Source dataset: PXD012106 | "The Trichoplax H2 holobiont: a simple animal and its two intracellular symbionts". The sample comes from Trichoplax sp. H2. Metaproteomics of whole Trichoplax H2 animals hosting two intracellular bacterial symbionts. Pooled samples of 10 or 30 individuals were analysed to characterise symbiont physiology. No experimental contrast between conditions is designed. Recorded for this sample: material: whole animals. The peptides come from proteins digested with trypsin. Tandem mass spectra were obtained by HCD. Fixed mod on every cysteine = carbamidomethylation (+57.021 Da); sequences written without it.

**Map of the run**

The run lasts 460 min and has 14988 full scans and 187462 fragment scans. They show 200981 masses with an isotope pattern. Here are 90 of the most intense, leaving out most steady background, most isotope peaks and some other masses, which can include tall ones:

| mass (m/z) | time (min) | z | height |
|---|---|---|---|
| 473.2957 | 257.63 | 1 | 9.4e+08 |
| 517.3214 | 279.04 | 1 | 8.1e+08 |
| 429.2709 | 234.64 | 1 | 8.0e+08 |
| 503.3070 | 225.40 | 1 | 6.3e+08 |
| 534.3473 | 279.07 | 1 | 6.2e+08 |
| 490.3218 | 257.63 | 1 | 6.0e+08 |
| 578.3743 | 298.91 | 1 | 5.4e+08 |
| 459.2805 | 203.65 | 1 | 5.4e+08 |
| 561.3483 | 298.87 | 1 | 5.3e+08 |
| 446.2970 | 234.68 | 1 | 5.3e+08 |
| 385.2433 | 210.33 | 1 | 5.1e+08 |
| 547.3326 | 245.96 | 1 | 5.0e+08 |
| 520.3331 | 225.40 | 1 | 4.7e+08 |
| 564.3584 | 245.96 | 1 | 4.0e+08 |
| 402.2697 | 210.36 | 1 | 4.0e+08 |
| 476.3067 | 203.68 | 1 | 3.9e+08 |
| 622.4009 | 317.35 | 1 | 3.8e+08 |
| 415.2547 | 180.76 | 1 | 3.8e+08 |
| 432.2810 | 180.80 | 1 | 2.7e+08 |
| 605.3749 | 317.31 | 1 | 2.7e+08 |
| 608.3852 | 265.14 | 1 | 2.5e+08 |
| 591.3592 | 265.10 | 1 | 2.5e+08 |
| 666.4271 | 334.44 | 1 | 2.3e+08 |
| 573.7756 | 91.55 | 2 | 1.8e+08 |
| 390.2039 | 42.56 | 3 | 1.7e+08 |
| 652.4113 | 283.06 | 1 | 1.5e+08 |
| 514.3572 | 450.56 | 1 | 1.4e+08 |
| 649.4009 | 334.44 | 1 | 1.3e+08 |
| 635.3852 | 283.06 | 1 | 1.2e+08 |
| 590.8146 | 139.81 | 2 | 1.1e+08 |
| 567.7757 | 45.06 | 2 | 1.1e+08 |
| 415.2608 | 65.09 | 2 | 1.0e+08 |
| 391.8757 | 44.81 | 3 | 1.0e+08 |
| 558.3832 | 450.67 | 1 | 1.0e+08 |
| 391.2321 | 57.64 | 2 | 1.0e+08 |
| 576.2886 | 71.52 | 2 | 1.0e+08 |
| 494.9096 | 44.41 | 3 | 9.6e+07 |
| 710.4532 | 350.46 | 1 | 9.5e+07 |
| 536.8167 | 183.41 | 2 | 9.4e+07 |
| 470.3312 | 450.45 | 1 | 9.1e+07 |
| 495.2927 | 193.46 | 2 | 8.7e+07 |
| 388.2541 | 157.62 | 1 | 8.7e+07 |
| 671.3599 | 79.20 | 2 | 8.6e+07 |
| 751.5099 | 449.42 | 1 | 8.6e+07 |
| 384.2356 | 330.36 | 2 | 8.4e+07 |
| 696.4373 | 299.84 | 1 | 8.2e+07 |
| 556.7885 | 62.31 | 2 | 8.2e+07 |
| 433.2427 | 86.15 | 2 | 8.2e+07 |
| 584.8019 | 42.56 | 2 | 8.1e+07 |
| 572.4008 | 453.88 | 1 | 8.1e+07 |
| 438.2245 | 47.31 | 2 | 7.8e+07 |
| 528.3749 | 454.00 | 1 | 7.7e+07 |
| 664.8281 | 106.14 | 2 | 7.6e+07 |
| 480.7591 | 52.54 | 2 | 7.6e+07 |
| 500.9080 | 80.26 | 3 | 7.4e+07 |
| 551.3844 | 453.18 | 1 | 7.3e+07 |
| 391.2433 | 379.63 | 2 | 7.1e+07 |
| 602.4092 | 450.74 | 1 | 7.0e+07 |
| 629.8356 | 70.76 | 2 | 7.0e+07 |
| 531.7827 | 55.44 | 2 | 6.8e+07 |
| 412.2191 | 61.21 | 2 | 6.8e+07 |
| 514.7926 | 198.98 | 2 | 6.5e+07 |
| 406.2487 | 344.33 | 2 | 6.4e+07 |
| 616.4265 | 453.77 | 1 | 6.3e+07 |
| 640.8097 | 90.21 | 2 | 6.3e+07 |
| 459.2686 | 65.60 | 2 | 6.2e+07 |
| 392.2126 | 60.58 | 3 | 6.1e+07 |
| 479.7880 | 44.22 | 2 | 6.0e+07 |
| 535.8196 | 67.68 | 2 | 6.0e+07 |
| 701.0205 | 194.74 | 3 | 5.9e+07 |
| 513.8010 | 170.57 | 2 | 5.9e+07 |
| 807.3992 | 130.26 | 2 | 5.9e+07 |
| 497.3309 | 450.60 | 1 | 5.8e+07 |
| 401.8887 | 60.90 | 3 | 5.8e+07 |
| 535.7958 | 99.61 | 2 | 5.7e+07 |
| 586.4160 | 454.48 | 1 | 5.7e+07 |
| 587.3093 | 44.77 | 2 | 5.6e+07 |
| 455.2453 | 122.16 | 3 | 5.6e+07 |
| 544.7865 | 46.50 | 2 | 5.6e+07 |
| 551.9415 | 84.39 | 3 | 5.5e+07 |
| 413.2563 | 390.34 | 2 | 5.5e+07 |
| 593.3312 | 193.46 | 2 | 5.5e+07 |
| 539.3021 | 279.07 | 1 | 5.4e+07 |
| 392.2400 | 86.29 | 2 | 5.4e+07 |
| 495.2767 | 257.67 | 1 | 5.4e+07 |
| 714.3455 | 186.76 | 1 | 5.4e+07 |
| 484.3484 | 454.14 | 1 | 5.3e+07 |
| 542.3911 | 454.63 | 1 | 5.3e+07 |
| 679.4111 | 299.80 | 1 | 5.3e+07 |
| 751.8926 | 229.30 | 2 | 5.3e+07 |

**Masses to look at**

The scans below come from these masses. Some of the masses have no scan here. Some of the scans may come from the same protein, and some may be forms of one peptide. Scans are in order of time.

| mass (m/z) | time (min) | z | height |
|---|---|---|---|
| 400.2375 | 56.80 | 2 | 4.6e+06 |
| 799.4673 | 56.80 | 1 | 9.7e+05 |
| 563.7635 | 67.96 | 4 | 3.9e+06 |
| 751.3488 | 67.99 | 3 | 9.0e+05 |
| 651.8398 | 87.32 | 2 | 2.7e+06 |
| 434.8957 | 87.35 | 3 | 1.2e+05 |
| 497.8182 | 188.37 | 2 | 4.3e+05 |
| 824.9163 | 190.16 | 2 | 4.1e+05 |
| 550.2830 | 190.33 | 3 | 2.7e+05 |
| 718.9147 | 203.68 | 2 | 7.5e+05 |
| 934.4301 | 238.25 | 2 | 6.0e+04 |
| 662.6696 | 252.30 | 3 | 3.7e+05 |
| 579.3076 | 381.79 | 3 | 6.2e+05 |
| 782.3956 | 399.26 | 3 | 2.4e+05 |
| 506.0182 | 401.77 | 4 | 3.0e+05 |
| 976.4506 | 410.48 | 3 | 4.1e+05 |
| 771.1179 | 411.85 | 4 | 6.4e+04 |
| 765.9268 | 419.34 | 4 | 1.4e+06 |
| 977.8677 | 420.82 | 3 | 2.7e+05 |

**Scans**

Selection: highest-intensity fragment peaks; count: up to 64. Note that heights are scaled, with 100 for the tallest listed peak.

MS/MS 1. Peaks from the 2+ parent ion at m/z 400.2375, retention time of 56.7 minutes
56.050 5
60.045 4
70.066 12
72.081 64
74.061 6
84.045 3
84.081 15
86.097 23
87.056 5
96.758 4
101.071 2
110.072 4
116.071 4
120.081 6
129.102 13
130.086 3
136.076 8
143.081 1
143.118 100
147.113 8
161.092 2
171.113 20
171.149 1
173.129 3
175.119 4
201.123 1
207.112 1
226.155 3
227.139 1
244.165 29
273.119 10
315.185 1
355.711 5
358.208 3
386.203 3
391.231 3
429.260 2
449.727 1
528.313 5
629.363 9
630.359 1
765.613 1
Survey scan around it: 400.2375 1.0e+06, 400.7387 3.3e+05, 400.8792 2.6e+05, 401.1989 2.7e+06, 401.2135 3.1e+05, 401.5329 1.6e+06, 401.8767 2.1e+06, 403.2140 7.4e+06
Assigned peaks: y1 +K = 147.11, y2 +P = 244.17, y5 +GNL = 528.31, y6 +T = 629.36, y6++ = 315.19, b2 +AV = 171.11, y1-H2O = 129.10, y1-NH3 = 130.09, y2-H2O = 226.16, y2-NH3 = 227.14, y7-H2O++ = 355.71, a2 = 143.12, p-H2O++ = 391.23, internal-VT-CO = 173.13, internal-VT = 201.12, internal-TGN = 273.12, internal-TGNL = 386.20, imm P = 70.07, imm V = 72.08, imm T = 74.06, imm K-NH3 = 84.08, imm L/I = 86.10, imm N = 87.06
Leading candidate: AVTGNLPK [good, 90%]

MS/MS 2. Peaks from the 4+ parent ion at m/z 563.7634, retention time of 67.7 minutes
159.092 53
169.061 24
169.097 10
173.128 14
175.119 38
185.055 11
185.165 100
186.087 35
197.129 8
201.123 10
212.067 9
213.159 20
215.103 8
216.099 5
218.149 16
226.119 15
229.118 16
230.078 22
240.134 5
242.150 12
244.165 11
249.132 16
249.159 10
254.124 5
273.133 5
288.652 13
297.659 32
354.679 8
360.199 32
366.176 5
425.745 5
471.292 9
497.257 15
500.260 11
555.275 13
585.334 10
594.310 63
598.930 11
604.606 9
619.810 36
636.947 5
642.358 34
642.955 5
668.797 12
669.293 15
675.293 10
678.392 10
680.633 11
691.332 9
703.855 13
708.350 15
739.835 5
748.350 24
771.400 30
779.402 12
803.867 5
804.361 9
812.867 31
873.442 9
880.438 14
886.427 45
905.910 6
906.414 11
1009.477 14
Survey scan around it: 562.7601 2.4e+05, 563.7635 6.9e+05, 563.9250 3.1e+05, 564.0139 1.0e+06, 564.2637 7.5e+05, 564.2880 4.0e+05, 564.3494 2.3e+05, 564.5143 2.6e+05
Assigned peaks: y1 +R = 175.12, y3 +GQ = 360.20, y4 +H = 497.26, y4++ = 249.13, y5 +P = 594.31, y5++ = 297.66, y6 +N = 708.35, y6++ = 354.68, y8 +TA = 880.44, y9 +E = 1009.48, y13++ = 748.35, y14++ +E = 812.87, y15++ +W = 905.91, y17+++ +DN = 680.63, b2 +IV = 213.16, y6-NH3 = 691.33, y13-NH3++ = 739.84, y14-H2O++ = 803.87, y14-NH3++ = 804.36, a2 = 185.17, internal-AN = 186.09, internal-VD = 215.10, internal-DN = 230.08, imm W = 159.09, y15++ M+1 = 906.41
Leading candidate: IVDNWEDNEKETANPHGQR [firm, 99%]
Likely also present: GALDEGNGPVAK (2+, m/z 564.29): y2 = 218.15, b3 = 242.15, y5 = 471.29, y6 = 585.33, y7 = 642.36, y8 = 771.40, y9 = 886.43

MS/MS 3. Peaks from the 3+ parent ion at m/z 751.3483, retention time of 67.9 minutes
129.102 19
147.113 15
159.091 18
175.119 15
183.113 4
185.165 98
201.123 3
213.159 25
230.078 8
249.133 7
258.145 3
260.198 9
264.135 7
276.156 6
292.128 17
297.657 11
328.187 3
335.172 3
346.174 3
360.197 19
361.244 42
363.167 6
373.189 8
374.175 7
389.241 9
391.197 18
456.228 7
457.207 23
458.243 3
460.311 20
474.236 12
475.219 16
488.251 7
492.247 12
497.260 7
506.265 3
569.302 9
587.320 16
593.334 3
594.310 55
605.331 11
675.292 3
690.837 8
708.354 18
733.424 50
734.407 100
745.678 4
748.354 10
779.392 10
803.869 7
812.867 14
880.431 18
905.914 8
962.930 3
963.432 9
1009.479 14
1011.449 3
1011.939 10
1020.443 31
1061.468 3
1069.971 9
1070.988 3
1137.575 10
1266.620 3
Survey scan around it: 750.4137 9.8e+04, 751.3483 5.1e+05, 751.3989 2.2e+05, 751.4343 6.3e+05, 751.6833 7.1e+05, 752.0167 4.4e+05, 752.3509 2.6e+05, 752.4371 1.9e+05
Same neutral mass as scan 2, in a different charge state and at about the same time. Shared peaks include scan 2's y5, y5++, y6, y8, y9, y13++, y14++ and y15++.
Assigned peaks: y1 +R = 175.12, y3 +GQ = 360.20, y4 +H = 497.26, y4++ = 249.13, y5 +P = 594.31, y5++ = 297.66, y6 +N = 708.35, y7 +A = 779.39, y8 +T = 880.43, y9 +E = 1009.48, y10 +K = 1137.58, y11 +E = 1266.62, y12++ +N = 690.84, y13++ +D = 748.35, y14++ +E = 812.87, y15++ +W = 905.91, y16++ +N = 962.93, y17++ +D = 1020.44, y18++ +V = 1069.97, b2 +IV = 213.16, b3 +D = 328.19, y14-H2O++ = 803.87, y17-H2O++ = 1011.45, y17-NH3++ = 1011.94, y18-NH3++ = 1061.47, a2 = 185.17, p-NH3+++ = 745.68, internal-DN = 230.08, internal-EK = 258.15, imm W = 159.09
Leading candidate: IVDNWEDNEKETANPHGQR [firm, 99%]

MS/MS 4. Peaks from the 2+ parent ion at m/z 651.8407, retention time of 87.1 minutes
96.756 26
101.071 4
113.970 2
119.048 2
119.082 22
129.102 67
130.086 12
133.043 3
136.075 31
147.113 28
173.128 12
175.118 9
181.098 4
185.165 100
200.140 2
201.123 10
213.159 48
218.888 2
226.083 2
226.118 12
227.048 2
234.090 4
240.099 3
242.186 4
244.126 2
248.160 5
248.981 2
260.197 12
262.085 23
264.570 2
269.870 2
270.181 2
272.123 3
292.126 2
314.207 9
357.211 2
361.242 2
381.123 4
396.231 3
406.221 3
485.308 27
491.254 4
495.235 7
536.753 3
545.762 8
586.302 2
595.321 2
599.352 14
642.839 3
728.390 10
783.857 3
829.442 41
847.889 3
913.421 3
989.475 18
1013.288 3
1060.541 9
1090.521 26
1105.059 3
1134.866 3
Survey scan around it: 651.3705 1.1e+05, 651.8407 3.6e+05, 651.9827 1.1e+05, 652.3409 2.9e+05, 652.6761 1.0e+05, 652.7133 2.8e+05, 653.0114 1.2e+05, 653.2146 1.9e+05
Assigned peaks: y1 +K = 147.11, y2 +L = 260.20, y4 +PQ = 485.31, y5 +N = 599.35, y6 +E = 728.39, y7 +T = 829.44, y8 +C = 989.48, y8++ = 495.24, y9 +T = 1090.52, y9++ = 545.76, b2 +LV = 213.16, b3 +T = 314.21, y1-H2O = 129.10, y1-NH3 = 130.09, y2-H2O = 242.19, y7-H2O++ = 406.22, y9-H2O++ = 536.75, a2 = 185.17, p-H2O++ = 642.84, internal-VT-CO = 173.13, internal-VT = 201.12, internal-PQ = 226.12, internal-TC-CO = 234.09, internal-TC = 262.09, imm Q = 101.07, imm C(cam) = 133.04
Leading candidate: LVTCTENPQLK [firm, 99%]

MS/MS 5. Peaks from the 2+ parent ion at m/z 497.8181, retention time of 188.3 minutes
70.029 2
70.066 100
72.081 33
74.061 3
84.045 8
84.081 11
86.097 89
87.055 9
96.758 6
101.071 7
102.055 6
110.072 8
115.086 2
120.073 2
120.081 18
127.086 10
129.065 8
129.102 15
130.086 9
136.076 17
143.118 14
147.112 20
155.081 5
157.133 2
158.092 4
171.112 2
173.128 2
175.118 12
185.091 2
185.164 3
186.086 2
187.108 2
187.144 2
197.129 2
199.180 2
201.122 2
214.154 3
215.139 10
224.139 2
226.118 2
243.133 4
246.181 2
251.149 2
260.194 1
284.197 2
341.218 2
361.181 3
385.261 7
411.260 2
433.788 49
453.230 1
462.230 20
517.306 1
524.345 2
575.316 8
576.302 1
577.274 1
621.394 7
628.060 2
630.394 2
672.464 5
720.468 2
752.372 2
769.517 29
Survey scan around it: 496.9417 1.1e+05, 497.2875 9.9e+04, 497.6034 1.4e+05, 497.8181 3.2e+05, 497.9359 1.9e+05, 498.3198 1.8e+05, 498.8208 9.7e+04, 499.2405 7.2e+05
Assigned peaks: y1 +K = 147.11, y2 +V = 246.18, y6 = 672.46, y7 +P = 769.52, y7++ = 385.26, y8++ +P = 433.79, b2 +AG = 129.07, b3 +P = 226.12, y1-H2O = 129.10, y1-NH3 = 130.09, a2 = 101.07, internal-GP-CO = 127.09, internal-GP = 155.08, internal-SL-CO = 173.13, internal-PS = 185.09, internal-SL = 201.12, internal-PSLL = 411.26, internal-PSLLL = 524.35, internal-PPSLLL = 621.39, imm P = 70.07, imm V = 72.08, imm K-NH3 = 84.08, imm L/I = 86.10
Leading candidate: AGPPSLLLVK [firm, 98%]

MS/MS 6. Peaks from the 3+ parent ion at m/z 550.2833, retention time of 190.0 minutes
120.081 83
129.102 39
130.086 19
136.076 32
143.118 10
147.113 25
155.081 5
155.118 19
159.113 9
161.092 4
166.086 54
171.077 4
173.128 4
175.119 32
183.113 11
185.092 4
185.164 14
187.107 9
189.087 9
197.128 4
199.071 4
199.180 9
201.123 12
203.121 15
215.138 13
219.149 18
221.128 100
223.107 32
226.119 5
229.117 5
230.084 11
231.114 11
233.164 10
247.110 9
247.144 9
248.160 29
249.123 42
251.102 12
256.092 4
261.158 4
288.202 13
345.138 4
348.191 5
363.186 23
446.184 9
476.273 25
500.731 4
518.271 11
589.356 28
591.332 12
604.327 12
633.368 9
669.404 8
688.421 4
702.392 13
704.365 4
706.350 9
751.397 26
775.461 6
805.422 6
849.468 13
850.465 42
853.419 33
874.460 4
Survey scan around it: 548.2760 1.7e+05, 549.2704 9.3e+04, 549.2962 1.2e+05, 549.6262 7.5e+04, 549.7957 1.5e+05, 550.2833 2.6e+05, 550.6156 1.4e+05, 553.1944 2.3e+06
Assigned peaks: y1 +K = 147.11, y2 +T = 248.16, y3 +D = 363.19, y4 +I = 476.27, y5 +I = 589.36, y6 +V = 688.42, y7 +S = 775.46, b2 +TS = 189.09, b4 +EQ = 446.18, y1-H2O = 129.10, y1-NH3 = 130.09, b2-H2O = 171.08, a2 = 161.09
Leading candidate: TSEQLEDASVIIDTK [firm, 99%]

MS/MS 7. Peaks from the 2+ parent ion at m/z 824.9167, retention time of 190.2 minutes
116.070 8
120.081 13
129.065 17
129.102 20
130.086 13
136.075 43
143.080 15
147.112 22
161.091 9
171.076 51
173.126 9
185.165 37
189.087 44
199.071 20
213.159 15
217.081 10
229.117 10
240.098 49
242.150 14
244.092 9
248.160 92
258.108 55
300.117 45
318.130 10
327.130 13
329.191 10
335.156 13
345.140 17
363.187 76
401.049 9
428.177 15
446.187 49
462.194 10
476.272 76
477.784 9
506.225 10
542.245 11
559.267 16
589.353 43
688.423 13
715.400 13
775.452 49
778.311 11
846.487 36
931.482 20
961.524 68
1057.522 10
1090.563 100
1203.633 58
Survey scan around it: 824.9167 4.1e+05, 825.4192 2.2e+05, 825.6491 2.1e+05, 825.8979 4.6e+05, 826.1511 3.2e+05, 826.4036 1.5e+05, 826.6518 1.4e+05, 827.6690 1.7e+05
Same neutral mass as scan 6, at another charge and at about the same time. Recurring here: that scan's b4, y1, y2, y3, y4, y5, y6 and y7.
Assigned peaks: y1 +K = 147.11, y2 +T = 248.16, y3 +D = 363.19, y4 +I = 476.27, y5 +I = 589.35, y6 +V = 688.42, y7 +S = 775.45, y8 +A = 846.49, y9 +D = 961.52, y10 +E = 1090.56, y11 +L = 1203.63, b2 +TS = 189.09, b3 +E = 318.13, b4 +Q = 446.19, b5 +L = 559.27, y1-H2O = 129.10, y1-NH3 = 130.09, b2-H2O = 171.08, b3-H2O = 300.12, b4-H2O = 428.18, b5-NH3 = 542.25, a2 = 161.09, internal-VI-CO = 185.17, internal-SE-H2O = 199.07, internal-VI = 213.16, internal-SE = 217.08, internal-ID = 229.12, internal-EQ-H2O = 240.10, internal-QL = 242.15, internal-EQ = 258.11, internal-SEQ-H2O = 327.13, internal-SEQ = 345.14
Leading candidate: TSEQLEDASVIIDTK [firm, 99%]

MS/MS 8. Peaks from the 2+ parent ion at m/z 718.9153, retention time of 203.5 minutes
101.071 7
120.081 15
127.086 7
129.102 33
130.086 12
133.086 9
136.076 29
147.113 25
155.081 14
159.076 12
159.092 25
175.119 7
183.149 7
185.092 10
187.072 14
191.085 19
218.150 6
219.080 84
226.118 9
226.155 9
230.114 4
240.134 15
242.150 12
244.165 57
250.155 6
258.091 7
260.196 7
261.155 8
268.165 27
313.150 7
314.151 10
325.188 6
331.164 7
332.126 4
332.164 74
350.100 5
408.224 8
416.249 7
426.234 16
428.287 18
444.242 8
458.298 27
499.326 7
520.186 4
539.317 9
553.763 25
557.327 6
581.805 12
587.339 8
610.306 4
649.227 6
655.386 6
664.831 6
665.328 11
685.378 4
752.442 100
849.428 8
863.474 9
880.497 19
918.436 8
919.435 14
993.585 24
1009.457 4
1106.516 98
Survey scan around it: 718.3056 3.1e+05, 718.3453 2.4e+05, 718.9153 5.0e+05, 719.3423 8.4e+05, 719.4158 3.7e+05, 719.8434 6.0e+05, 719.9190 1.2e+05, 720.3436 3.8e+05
Assigned peaks: y1 +R = 175.12, y6 = 655.39, y7 +P = 752.44, y8 +Q = 880.50, y9 +L = 993.59, b4 = 331.16, b5 +L = 444.24, b6 +L = 557.33, b7 +Q = 685.38, y8-NH3 = 863.47, b2-H2O = 185.09, b4-H2O = 313.15, b5-H2O = 426.23, b6-H2O = 539.32, a5 = 416.25, internal-TAG = 230.11, internal-AGL = 242.15, internal-PLG = 268.17, imm Q = 101.07
Leading candidate: TTAGLLQPPLGNVR [good, 90%]
Likely also present: M(+15.99)ALPCFDEPTLK (2+, m/z 719.34): y1 = 147.11, b2 = 219.08, y2 = 260.20, b3 = 332.16, y4 = 458.30, y5 = 587.34, y7 = 849.43, y8 = 1009.46, y9 = 1106.52

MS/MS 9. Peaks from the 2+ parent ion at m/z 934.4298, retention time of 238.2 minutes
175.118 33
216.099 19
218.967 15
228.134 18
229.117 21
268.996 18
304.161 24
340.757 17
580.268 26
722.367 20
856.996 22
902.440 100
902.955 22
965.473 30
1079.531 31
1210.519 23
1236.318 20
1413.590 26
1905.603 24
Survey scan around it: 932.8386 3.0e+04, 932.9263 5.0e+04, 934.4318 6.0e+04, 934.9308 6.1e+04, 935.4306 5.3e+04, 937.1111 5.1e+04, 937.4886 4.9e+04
Assigned peaks: y1 +R = 175.12, y2 +E = 304.16, y4 +FE = 580.27, y8 = 965.47, y9 +N = 1079.53, b2 +ID = 229.12
Leading candidate: IDVQDSMNSANIFEER [good, 90%]

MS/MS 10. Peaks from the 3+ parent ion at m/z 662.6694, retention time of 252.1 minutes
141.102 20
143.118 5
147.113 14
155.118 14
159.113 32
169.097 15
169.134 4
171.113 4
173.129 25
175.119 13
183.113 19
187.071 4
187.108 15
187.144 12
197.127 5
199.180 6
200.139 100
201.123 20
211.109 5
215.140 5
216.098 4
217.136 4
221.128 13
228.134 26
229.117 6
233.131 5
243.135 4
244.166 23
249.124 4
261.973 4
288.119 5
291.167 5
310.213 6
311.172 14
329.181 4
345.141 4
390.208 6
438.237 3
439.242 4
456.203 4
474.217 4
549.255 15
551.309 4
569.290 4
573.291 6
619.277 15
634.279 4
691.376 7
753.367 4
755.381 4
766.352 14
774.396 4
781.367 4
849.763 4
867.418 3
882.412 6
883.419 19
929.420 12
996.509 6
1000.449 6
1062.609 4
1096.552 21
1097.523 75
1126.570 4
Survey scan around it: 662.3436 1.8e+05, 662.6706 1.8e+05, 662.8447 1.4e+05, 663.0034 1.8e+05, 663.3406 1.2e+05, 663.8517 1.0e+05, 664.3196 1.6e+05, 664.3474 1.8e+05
Assigned peaks: nothing assigned
Leading candidate: not identified

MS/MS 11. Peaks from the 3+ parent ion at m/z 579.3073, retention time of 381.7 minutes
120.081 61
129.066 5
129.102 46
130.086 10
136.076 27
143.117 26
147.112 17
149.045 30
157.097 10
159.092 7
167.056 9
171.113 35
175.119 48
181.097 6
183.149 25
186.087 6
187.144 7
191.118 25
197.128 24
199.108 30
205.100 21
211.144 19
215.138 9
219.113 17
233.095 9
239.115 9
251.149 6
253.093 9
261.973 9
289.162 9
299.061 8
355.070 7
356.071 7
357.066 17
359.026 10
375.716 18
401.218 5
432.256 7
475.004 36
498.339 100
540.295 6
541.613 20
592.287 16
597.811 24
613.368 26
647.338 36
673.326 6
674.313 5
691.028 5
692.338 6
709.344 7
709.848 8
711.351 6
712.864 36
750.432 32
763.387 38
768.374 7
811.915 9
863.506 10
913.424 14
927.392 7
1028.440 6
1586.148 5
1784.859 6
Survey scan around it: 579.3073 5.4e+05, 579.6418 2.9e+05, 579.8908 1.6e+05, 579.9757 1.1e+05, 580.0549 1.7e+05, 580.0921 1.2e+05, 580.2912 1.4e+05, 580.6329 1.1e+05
Assigned peaks: y1 +R = 175.12, y4 +PLL = 498.34, y5 +D = 613.37, y6 +H = 750.43, y6++ = 375.72, y7 +L = 863.51, y7++ = 432.26, y9++ +SE = 540.30, y10++ +D = 597.81, y11++ +V = 647.34, y12++ +M = 712.86, y13++ +T = 763.39, y14++ +P = 811.92, y14+++ = 541.61, b2 +LP = 211.14, a2 = 183.15
Leading candidate: LPTMVDSELHDPLLR [firm, 99%]

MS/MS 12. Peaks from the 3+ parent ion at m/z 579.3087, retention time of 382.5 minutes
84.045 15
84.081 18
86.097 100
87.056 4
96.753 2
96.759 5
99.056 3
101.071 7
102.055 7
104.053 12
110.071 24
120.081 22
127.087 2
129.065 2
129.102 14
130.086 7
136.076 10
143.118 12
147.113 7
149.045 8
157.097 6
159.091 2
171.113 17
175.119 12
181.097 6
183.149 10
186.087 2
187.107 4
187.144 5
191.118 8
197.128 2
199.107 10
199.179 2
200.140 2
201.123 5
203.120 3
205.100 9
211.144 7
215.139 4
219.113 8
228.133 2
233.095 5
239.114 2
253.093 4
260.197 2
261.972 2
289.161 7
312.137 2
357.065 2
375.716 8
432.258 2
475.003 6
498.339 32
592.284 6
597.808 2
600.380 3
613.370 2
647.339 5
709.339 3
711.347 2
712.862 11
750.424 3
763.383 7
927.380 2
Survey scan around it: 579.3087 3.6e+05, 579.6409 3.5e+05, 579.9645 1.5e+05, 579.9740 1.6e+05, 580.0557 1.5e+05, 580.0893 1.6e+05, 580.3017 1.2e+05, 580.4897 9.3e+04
Same precursor as scan 11. The peaks in common include scan 11's y5, y6, y6++, y7++, y10++, y11++, y12++ and y13++.
Assigned peaks: y1 +R = 175.12, y4 +PLL = 498.34, y5 +D = 613.37, y6 +H = 750.42, y6++ = 375.72, y7++ +L = 432.26, y10++ +DSE = 597.81, y11++ +V = 647.34, y12++ +M = 712.86, y13++ +T = 763.38, b2 +LP = 211.14, a2 = 183.15, internal-PT-CO = 171.11, internal-PT-H2O = 181.10, internal-PT = 199.11, internal-TM-CO = 205.10, internal-TM = 233.10, internal-HD = 253.09, imm E-H2O = 84.05, imm L/I = 86.10, imm E = 102.06, imm M = 104.05, imm H = 110.07
Leading candidate: LPTMVDSELHDPLLR [firm, 99%]

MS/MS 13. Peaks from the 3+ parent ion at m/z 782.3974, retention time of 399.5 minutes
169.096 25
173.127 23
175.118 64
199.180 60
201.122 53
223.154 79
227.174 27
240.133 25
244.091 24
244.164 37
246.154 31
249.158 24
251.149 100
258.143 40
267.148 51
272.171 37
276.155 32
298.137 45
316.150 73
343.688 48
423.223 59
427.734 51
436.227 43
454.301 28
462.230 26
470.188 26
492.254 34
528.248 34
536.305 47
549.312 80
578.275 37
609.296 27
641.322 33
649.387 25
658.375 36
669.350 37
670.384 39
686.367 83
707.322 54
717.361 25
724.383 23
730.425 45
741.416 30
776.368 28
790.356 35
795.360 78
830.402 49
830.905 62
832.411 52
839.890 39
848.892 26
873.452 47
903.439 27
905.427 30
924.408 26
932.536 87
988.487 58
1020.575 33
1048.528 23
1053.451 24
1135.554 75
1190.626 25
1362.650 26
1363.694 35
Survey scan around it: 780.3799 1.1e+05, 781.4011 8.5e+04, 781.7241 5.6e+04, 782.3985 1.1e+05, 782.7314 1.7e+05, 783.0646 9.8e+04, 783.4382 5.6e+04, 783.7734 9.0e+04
Assigned peaks: y2 +EK = 276.16, y3 +F = 423.22, y4 +L = 536.31, y5 +I = 649.39, y8 +PSV = 932.54, y10 +EE = 1190.63, y12 +GD = 1362.65, y15++ +PAE = 830.40, b2 +HL = 251.15, b4 +NA = 436.23, b5 +L = 549.31, b6 +H = 686.37, b6++ = 343.69, b8++ +PA = 427.73, b9++ +E = 492.25, b11++ +GD = 578.28, b13++ +EE = 707.32, b16++ +PSV = 848.89, b17++ +I = 905.43, y2-H2O = 258.14, b6-NH3 = 669.35, b15-H2O++ = 790.36, b16-H2O++ = 839.89, a2 = 223.15, a6 = 658.38, internal-PA = 169.10, internal-IL-CO = 199.18, internal-IL = 227.17, internal-PAE = 298.14, internal-PAEGD = 470.19, y15++ M+1 = 830.91
Leading candidate: HLNALHPAEGDEEPSVILFEK [firm, 99%]

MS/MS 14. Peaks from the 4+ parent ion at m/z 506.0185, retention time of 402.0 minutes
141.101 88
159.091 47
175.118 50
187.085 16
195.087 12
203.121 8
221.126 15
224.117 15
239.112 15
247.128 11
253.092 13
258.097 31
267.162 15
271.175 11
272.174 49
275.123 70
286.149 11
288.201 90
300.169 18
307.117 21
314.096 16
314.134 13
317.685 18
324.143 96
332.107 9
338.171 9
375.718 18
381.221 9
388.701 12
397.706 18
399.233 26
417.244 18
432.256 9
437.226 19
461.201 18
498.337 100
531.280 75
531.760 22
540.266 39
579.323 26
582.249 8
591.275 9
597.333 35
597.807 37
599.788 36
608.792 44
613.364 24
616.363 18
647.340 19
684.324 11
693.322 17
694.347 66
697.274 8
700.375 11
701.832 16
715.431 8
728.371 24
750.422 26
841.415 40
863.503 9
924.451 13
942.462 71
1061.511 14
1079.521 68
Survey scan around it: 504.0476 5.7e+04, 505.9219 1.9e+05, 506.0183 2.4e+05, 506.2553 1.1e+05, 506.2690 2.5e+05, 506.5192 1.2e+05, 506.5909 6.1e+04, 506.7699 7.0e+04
Against scan 12, this peptide measures about 285.14 Da heavier. Shared peaks include scan 12's y1, y4, y5, y6, y6++, y7++, y10++ and y11++.
Assigned peaks: y1 +R = 175.12, y2 +L = 288.20, y4 +PL = 498.34, y5 +D = 613.36, y6 +H = 750.42, y6++ = 375.72, y7 +L = 863.50, y7++ = 432.26, y10++ +DSE = 597.81, y11++ +V = 647.34, b2 +ER = 286.15, b3 +L = 399.23, b5 +PT = 597.33, b6 +M = 728.37, b8 +VD = 942.46, y2-NH3 = 271.18, b3-H2O = 381.22, b5-H2O = 579.32, b8-H2O = 924.45, a6 = 700.38, internal-DSE-H2O = 314.10, internal-DSE = 332.11
Leading candidate: ERLPTMVDSELHDPLLR [firm, 99%]

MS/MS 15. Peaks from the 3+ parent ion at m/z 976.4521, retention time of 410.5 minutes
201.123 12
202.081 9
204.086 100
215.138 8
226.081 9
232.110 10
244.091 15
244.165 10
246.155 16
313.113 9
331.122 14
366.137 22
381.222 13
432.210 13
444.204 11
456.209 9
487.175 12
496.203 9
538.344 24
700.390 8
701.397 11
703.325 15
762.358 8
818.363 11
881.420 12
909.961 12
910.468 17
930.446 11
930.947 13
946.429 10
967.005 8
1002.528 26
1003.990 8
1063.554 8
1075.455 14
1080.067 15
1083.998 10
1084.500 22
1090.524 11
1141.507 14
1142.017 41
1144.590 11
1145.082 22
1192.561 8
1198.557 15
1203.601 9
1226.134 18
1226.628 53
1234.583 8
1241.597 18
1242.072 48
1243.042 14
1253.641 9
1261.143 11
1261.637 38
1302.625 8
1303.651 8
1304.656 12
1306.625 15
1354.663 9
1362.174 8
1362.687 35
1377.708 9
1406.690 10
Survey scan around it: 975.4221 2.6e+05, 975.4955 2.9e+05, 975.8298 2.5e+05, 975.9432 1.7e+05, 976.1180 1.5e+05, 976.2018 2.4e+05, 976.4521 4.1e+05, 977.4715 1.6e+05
Assigned peaks: y2 +AR = 246.16, y7 = 703.33, y8 +D = 818.36, y9 +Q = 946.43, y10 +E = 1075.46, y12 +KV = 1302.63, y17++ = 930.45, y18++ +F = 1003.99, y19++ +C = 1084.00, y20++ +D = 1141.51, y22++ +SL = 1241.60, b2 +LS = 201.12, b4 +NE = 444.20, y17++ M+1 = 930.95, y19++ M+1 = 1084.50, y20++ M+1 = 1142.02
Leading candidate: LSNESLDCFVTELDKVEQDAAEGEAR isolated at M+2 [good, 90%]

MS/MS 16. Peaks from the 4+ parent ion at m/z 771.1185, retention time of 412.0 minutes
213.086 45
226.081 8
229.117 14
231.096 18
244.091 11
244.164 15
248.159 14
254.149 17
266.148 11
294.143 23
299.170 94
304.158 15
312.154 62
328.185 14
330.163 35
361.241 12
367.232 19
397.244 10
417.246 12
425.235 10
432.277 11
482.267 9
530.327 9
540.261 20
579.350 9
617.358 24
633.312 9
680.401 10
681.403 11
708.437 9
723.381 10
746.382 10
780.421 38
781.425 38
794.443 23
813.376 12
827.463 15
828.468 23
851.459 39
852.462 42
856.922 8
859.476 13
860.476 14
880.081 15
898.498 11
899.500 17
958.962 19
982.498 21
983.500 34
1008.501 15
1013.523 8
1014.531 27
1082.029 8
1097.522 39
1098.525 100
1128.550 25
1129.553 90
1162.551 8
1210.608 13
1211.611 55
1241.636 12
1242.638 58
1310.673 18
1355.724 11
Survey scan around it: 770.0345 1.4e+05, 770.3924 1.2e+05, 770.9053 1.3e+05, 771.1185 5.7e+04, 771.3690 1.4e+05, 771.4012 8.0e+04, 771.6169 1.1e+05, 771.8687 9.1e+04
Assigned peaks: y4++ = 266.15, y17++ = 958.96, y18++ +V = 1008.50, y19++ +F = 1082.03, y21+++ +DC = 813.38, y23+++ +SL = 880.08
Leading candidate: LSNESLDCFVTELDKVEQDAAEGEARR [tentative, 60%]
Likely also present: ETVIDMAYSLIER (2+, m/z 770.38): b2 = 231.10, y2 = 304.16, b3 = 330.16, y3 = 417.25, y4 = 530.33, y5 = 617.36, y6 = 780.42, y7 = 851.46, y8 = 982.50, y9 = 1097.52, y10 = 1210.61

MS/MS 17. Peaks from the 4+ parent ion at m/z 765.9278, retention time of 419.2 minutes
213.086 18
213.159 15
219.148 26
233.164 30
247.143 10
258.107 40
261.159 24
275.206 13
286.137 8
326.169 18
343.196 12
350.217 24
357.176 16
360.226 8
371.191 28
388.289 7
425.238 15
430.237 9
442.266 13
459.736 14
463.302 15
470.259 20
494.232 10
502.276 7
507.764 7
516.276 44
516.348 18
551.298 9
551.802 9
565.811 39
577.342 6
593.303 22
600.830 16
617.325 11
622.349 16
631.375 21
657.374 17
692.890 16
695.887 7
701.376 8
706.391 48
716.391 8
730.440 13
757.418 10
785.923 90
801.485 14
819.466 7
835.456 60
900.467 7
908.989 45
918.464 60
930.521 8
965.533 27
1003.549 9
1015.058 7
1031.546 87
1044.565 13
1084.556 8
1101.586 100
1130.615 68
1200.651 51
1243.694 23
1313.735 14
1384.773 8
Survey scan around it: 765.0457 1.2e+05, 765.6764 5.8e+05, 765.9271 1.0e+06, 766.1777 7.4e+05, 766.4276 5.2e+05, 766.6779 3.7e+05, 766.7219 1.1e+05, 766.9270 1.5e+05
Assigned peaks: y2 +KK = 275.21, y3 +L = 388.29, y4 +Q = 516.35, y5 +D = 631.38, y6 +V = 730.44, y7 +A = 801.49, y8 +E = 930.52, y9 +N = 1044.57, y10 +G = 1101.59, y10++ = 551.30, y11 +V = 1200.65, y11++ = 600.83, y12 +L = 1313.74, y12++ = 657.37, y13 +A = 1384.77, y13++ = 692.89, y14++ +E = 757.42, y15++ +G = 785.92, y16++ +V = 835.46, y17++ +F = 908.99, y18++ +L = 965.53, y19++ +V = 1015.06, b2 +LV = 213.16, b3 +H = 350.22, b4 +I = 463.30, b5 +N = 577.34, b6 +E = 706.39, b8 +PD = 918.46, b8++ = 459.74, b9 +L = 1031.55, b9++ = 516.28, b10 +V = 1130.62, b10++ = 565.81, b11 +L = 1243.69, b11++ = 622.35, b12++ +F = 695.89, y10-NH3 = 1084.56, b9-NH3++ = 507.76, a9 = 1003.55, internal-PD = 213.09, internal-FV-CO = 219.15, internal-LF-CO = 233.16, internal-FV = 247.14, internal-GEA = 258.11, internal-LF = 261.16, internal-VGE = 286.14, internal-PDL = 326.17, internal-INE = 357.18, internal-VLF = 360.23, internal-GEAL = 371.19, internal-PDLV = 425.24, internal-HINE = 494.23, y10++ M+1 = 551.80
Leading candidate: LVHINEPDLVLFVGEALVGNEAVDQLKK isolated at M+1 [firm, 99%]

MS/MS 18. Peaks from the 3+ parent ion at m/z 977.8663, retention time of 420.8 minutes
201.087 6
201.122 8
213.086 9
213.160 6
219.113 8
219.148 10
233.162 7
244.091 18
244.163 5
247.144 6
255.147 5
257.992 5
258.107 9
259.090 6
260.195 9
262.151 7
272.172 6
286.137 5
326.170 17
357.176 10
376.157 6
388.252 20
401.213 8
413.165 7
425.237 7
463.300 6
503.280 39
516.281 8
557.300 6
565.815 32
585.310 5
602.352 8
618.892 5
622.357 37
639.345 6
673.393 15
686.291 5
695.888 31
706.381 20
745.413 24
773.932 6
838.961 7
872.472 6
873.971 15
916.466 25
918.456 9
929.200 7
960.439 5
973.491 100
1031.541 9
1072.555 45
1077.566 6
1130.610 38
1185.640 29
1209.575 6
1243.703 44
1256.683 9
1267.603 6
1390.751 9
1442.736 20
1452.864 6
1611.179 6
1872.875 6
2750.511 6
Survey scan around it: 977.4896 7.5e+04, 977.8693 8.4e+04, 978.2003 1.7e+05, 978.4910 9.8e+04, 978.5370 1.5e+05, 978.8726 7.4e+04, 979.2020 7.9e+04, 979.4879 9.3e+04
Assigned peaks: y2 +LK = 260.20, y3 +Q = 388.25, y4 +D = 503.28, y5 +V = 602.35, y6 +A = 673.39, y8 +NE = 916.47, y9 +G = 973.49, y10 +V = 1072.56, y11 +L = 1185.64, y12 +A = 1256.68, y14 +GE = 1442.74, b2 +LV = 213.16, b4 +HI = 463.30, b6 +NE = 706.38, b8 +PD = 918.46, b9 +L = 1031.54, b9++ = 516.28, b10 +V = 1130.61, b10++ = 565.82, b11 +L = 1243.70, b11++ = 622.36, b12 +F = 1390.75, b12++ = 695.89, b13++ +V = 745.41, b14++ +G = 773.93, b16++ +EA = 873.97, y5-NH3 = 585.31, b10-NH3++ = 557.30, internal-EA = 201.09, internal-PD = 213.09, internal-FV-CO = 219.15, internal-NE = 244.09, internal-FV = 247.14, internal-GEA = 258.11, internal-VGE = 286.14, internal-PDL = 326.17, internal-INE = 357.18, internal-PDLV = 425.24
Leading candidate: LVHINEPDLVLFVGEALVGNEAVDQLK [firm, 99%]

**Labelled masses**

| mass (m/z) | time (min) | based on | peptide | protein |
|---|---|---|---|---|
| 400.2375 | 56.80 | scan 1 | AVTGNLPK | Uncharacterized protein (B3RSZ3) |
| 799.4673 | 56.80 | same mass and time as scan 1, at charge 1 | AVTGNLPK | Uncharacterized protein (B3RSZ3) |
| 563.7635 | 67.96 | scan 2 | IVDNWEDNEKETANPHGQR | Uncharacterized protein (B3RSZ3) |
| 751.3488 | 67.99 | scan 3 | IVDNWEDNEKETANPHGQR | Uncharacterized protein (B3RSZ3) |
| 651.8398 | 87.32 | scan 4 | LVTCTENPQLK | Uncharacterized protein (B3RSZ3) |
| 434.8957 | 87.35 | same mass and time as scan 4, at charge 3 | LVTCTENPQLK | Uncharacterized protein (B3RSZ3) |
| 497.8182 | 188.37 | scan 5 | AGPPSLLLVK | FAM91 N-terminal domain-containing protein (B3S2C8) |
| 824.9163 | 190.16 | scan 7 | TSEQLEDASVIIDTK | Uncharacterized protein (B3RSZ3) |
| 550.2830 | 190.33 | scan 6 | TSEQLEDASVIIDTK | Uncharacterized protein (B3RSZ3) |
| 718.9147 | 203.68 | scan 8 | TTAGLLQPPLGNVR | Uncharacterized protein (B3RSZ3) |
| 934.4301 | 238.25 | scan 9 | IDVQDSMNSANIFEER | Uncharacterized protein (B3RSZ3) |
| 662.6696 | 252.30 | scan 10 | unknown | - |
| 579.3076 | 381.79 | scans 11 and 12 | LPTMVDSELHDPLLR | Uncharacterized protein (B3RSZ3) |
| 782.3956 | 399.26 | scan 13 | HLNALHPAEGDEEPSVILFEK | SRP54-type proteins GTP-binding domain-containing protein (B3SCE0) |
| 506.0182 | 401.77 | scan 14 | ERLPTMVDSELHDPLLR | Uncharacterized protein (B3RSZ3) |
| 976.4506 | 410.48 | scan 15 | LSNESLDCFVTELDKVEQDAAEGEAR isolated at M+2 | FAM91 N-terminal domain-containing protein (B3S2C8) |
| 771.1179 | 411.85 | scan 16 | LSNESLDCFVTELDKVEQDAAEGEARR (uncertain) | FAM91 N-terminal domain-containing protein (B3S2C8), if the peptide is right |
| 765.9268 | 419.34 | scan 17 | LVHINEPDLVLFVGEALVGNEAVDQLKK isolated at M+1 | SRP54-type proteins GTP-binding domain-containing protein (B3SCE0) |
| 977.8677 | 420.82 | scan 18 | LVHINEPDLVLFVGEALVGNEAVDQLK | SRP54-type proteins GTP-binding domain-containing protein (B3SCE0) |

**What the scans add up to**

- Scans 1, 2, 3, 4, 6, 7, 8, 9, 11, 12 and 14: 8 peptides of Uncharacterized protein (TRIADDRAFT_23113, B3RSZ3, Trichoplax adhaerens). These scans cover residues 169-179, 224-240, 284-298, 332-345, 430-448, 531-538 and 584-599 of its 633 residues.
- Scans 5 and 15: 2 peptides of FAM91 N-terminal domain-containing protein (TRIADDRAFT_57976, B3S2C8, Trichoplax adhaerens). These scans cover residues 410-435 and 541-550 of its 795 residues. Scan 16 may belong here too.
- Scans 13, 17 and 18: 3 peptides of SRP54-type proteins GTP-binding domain-containing protein (TRIADDRAFT_33282, B3SCE0, Trichoplax adhaerens). These scans cover residues 448-468 and 514-541 of its 614 residues.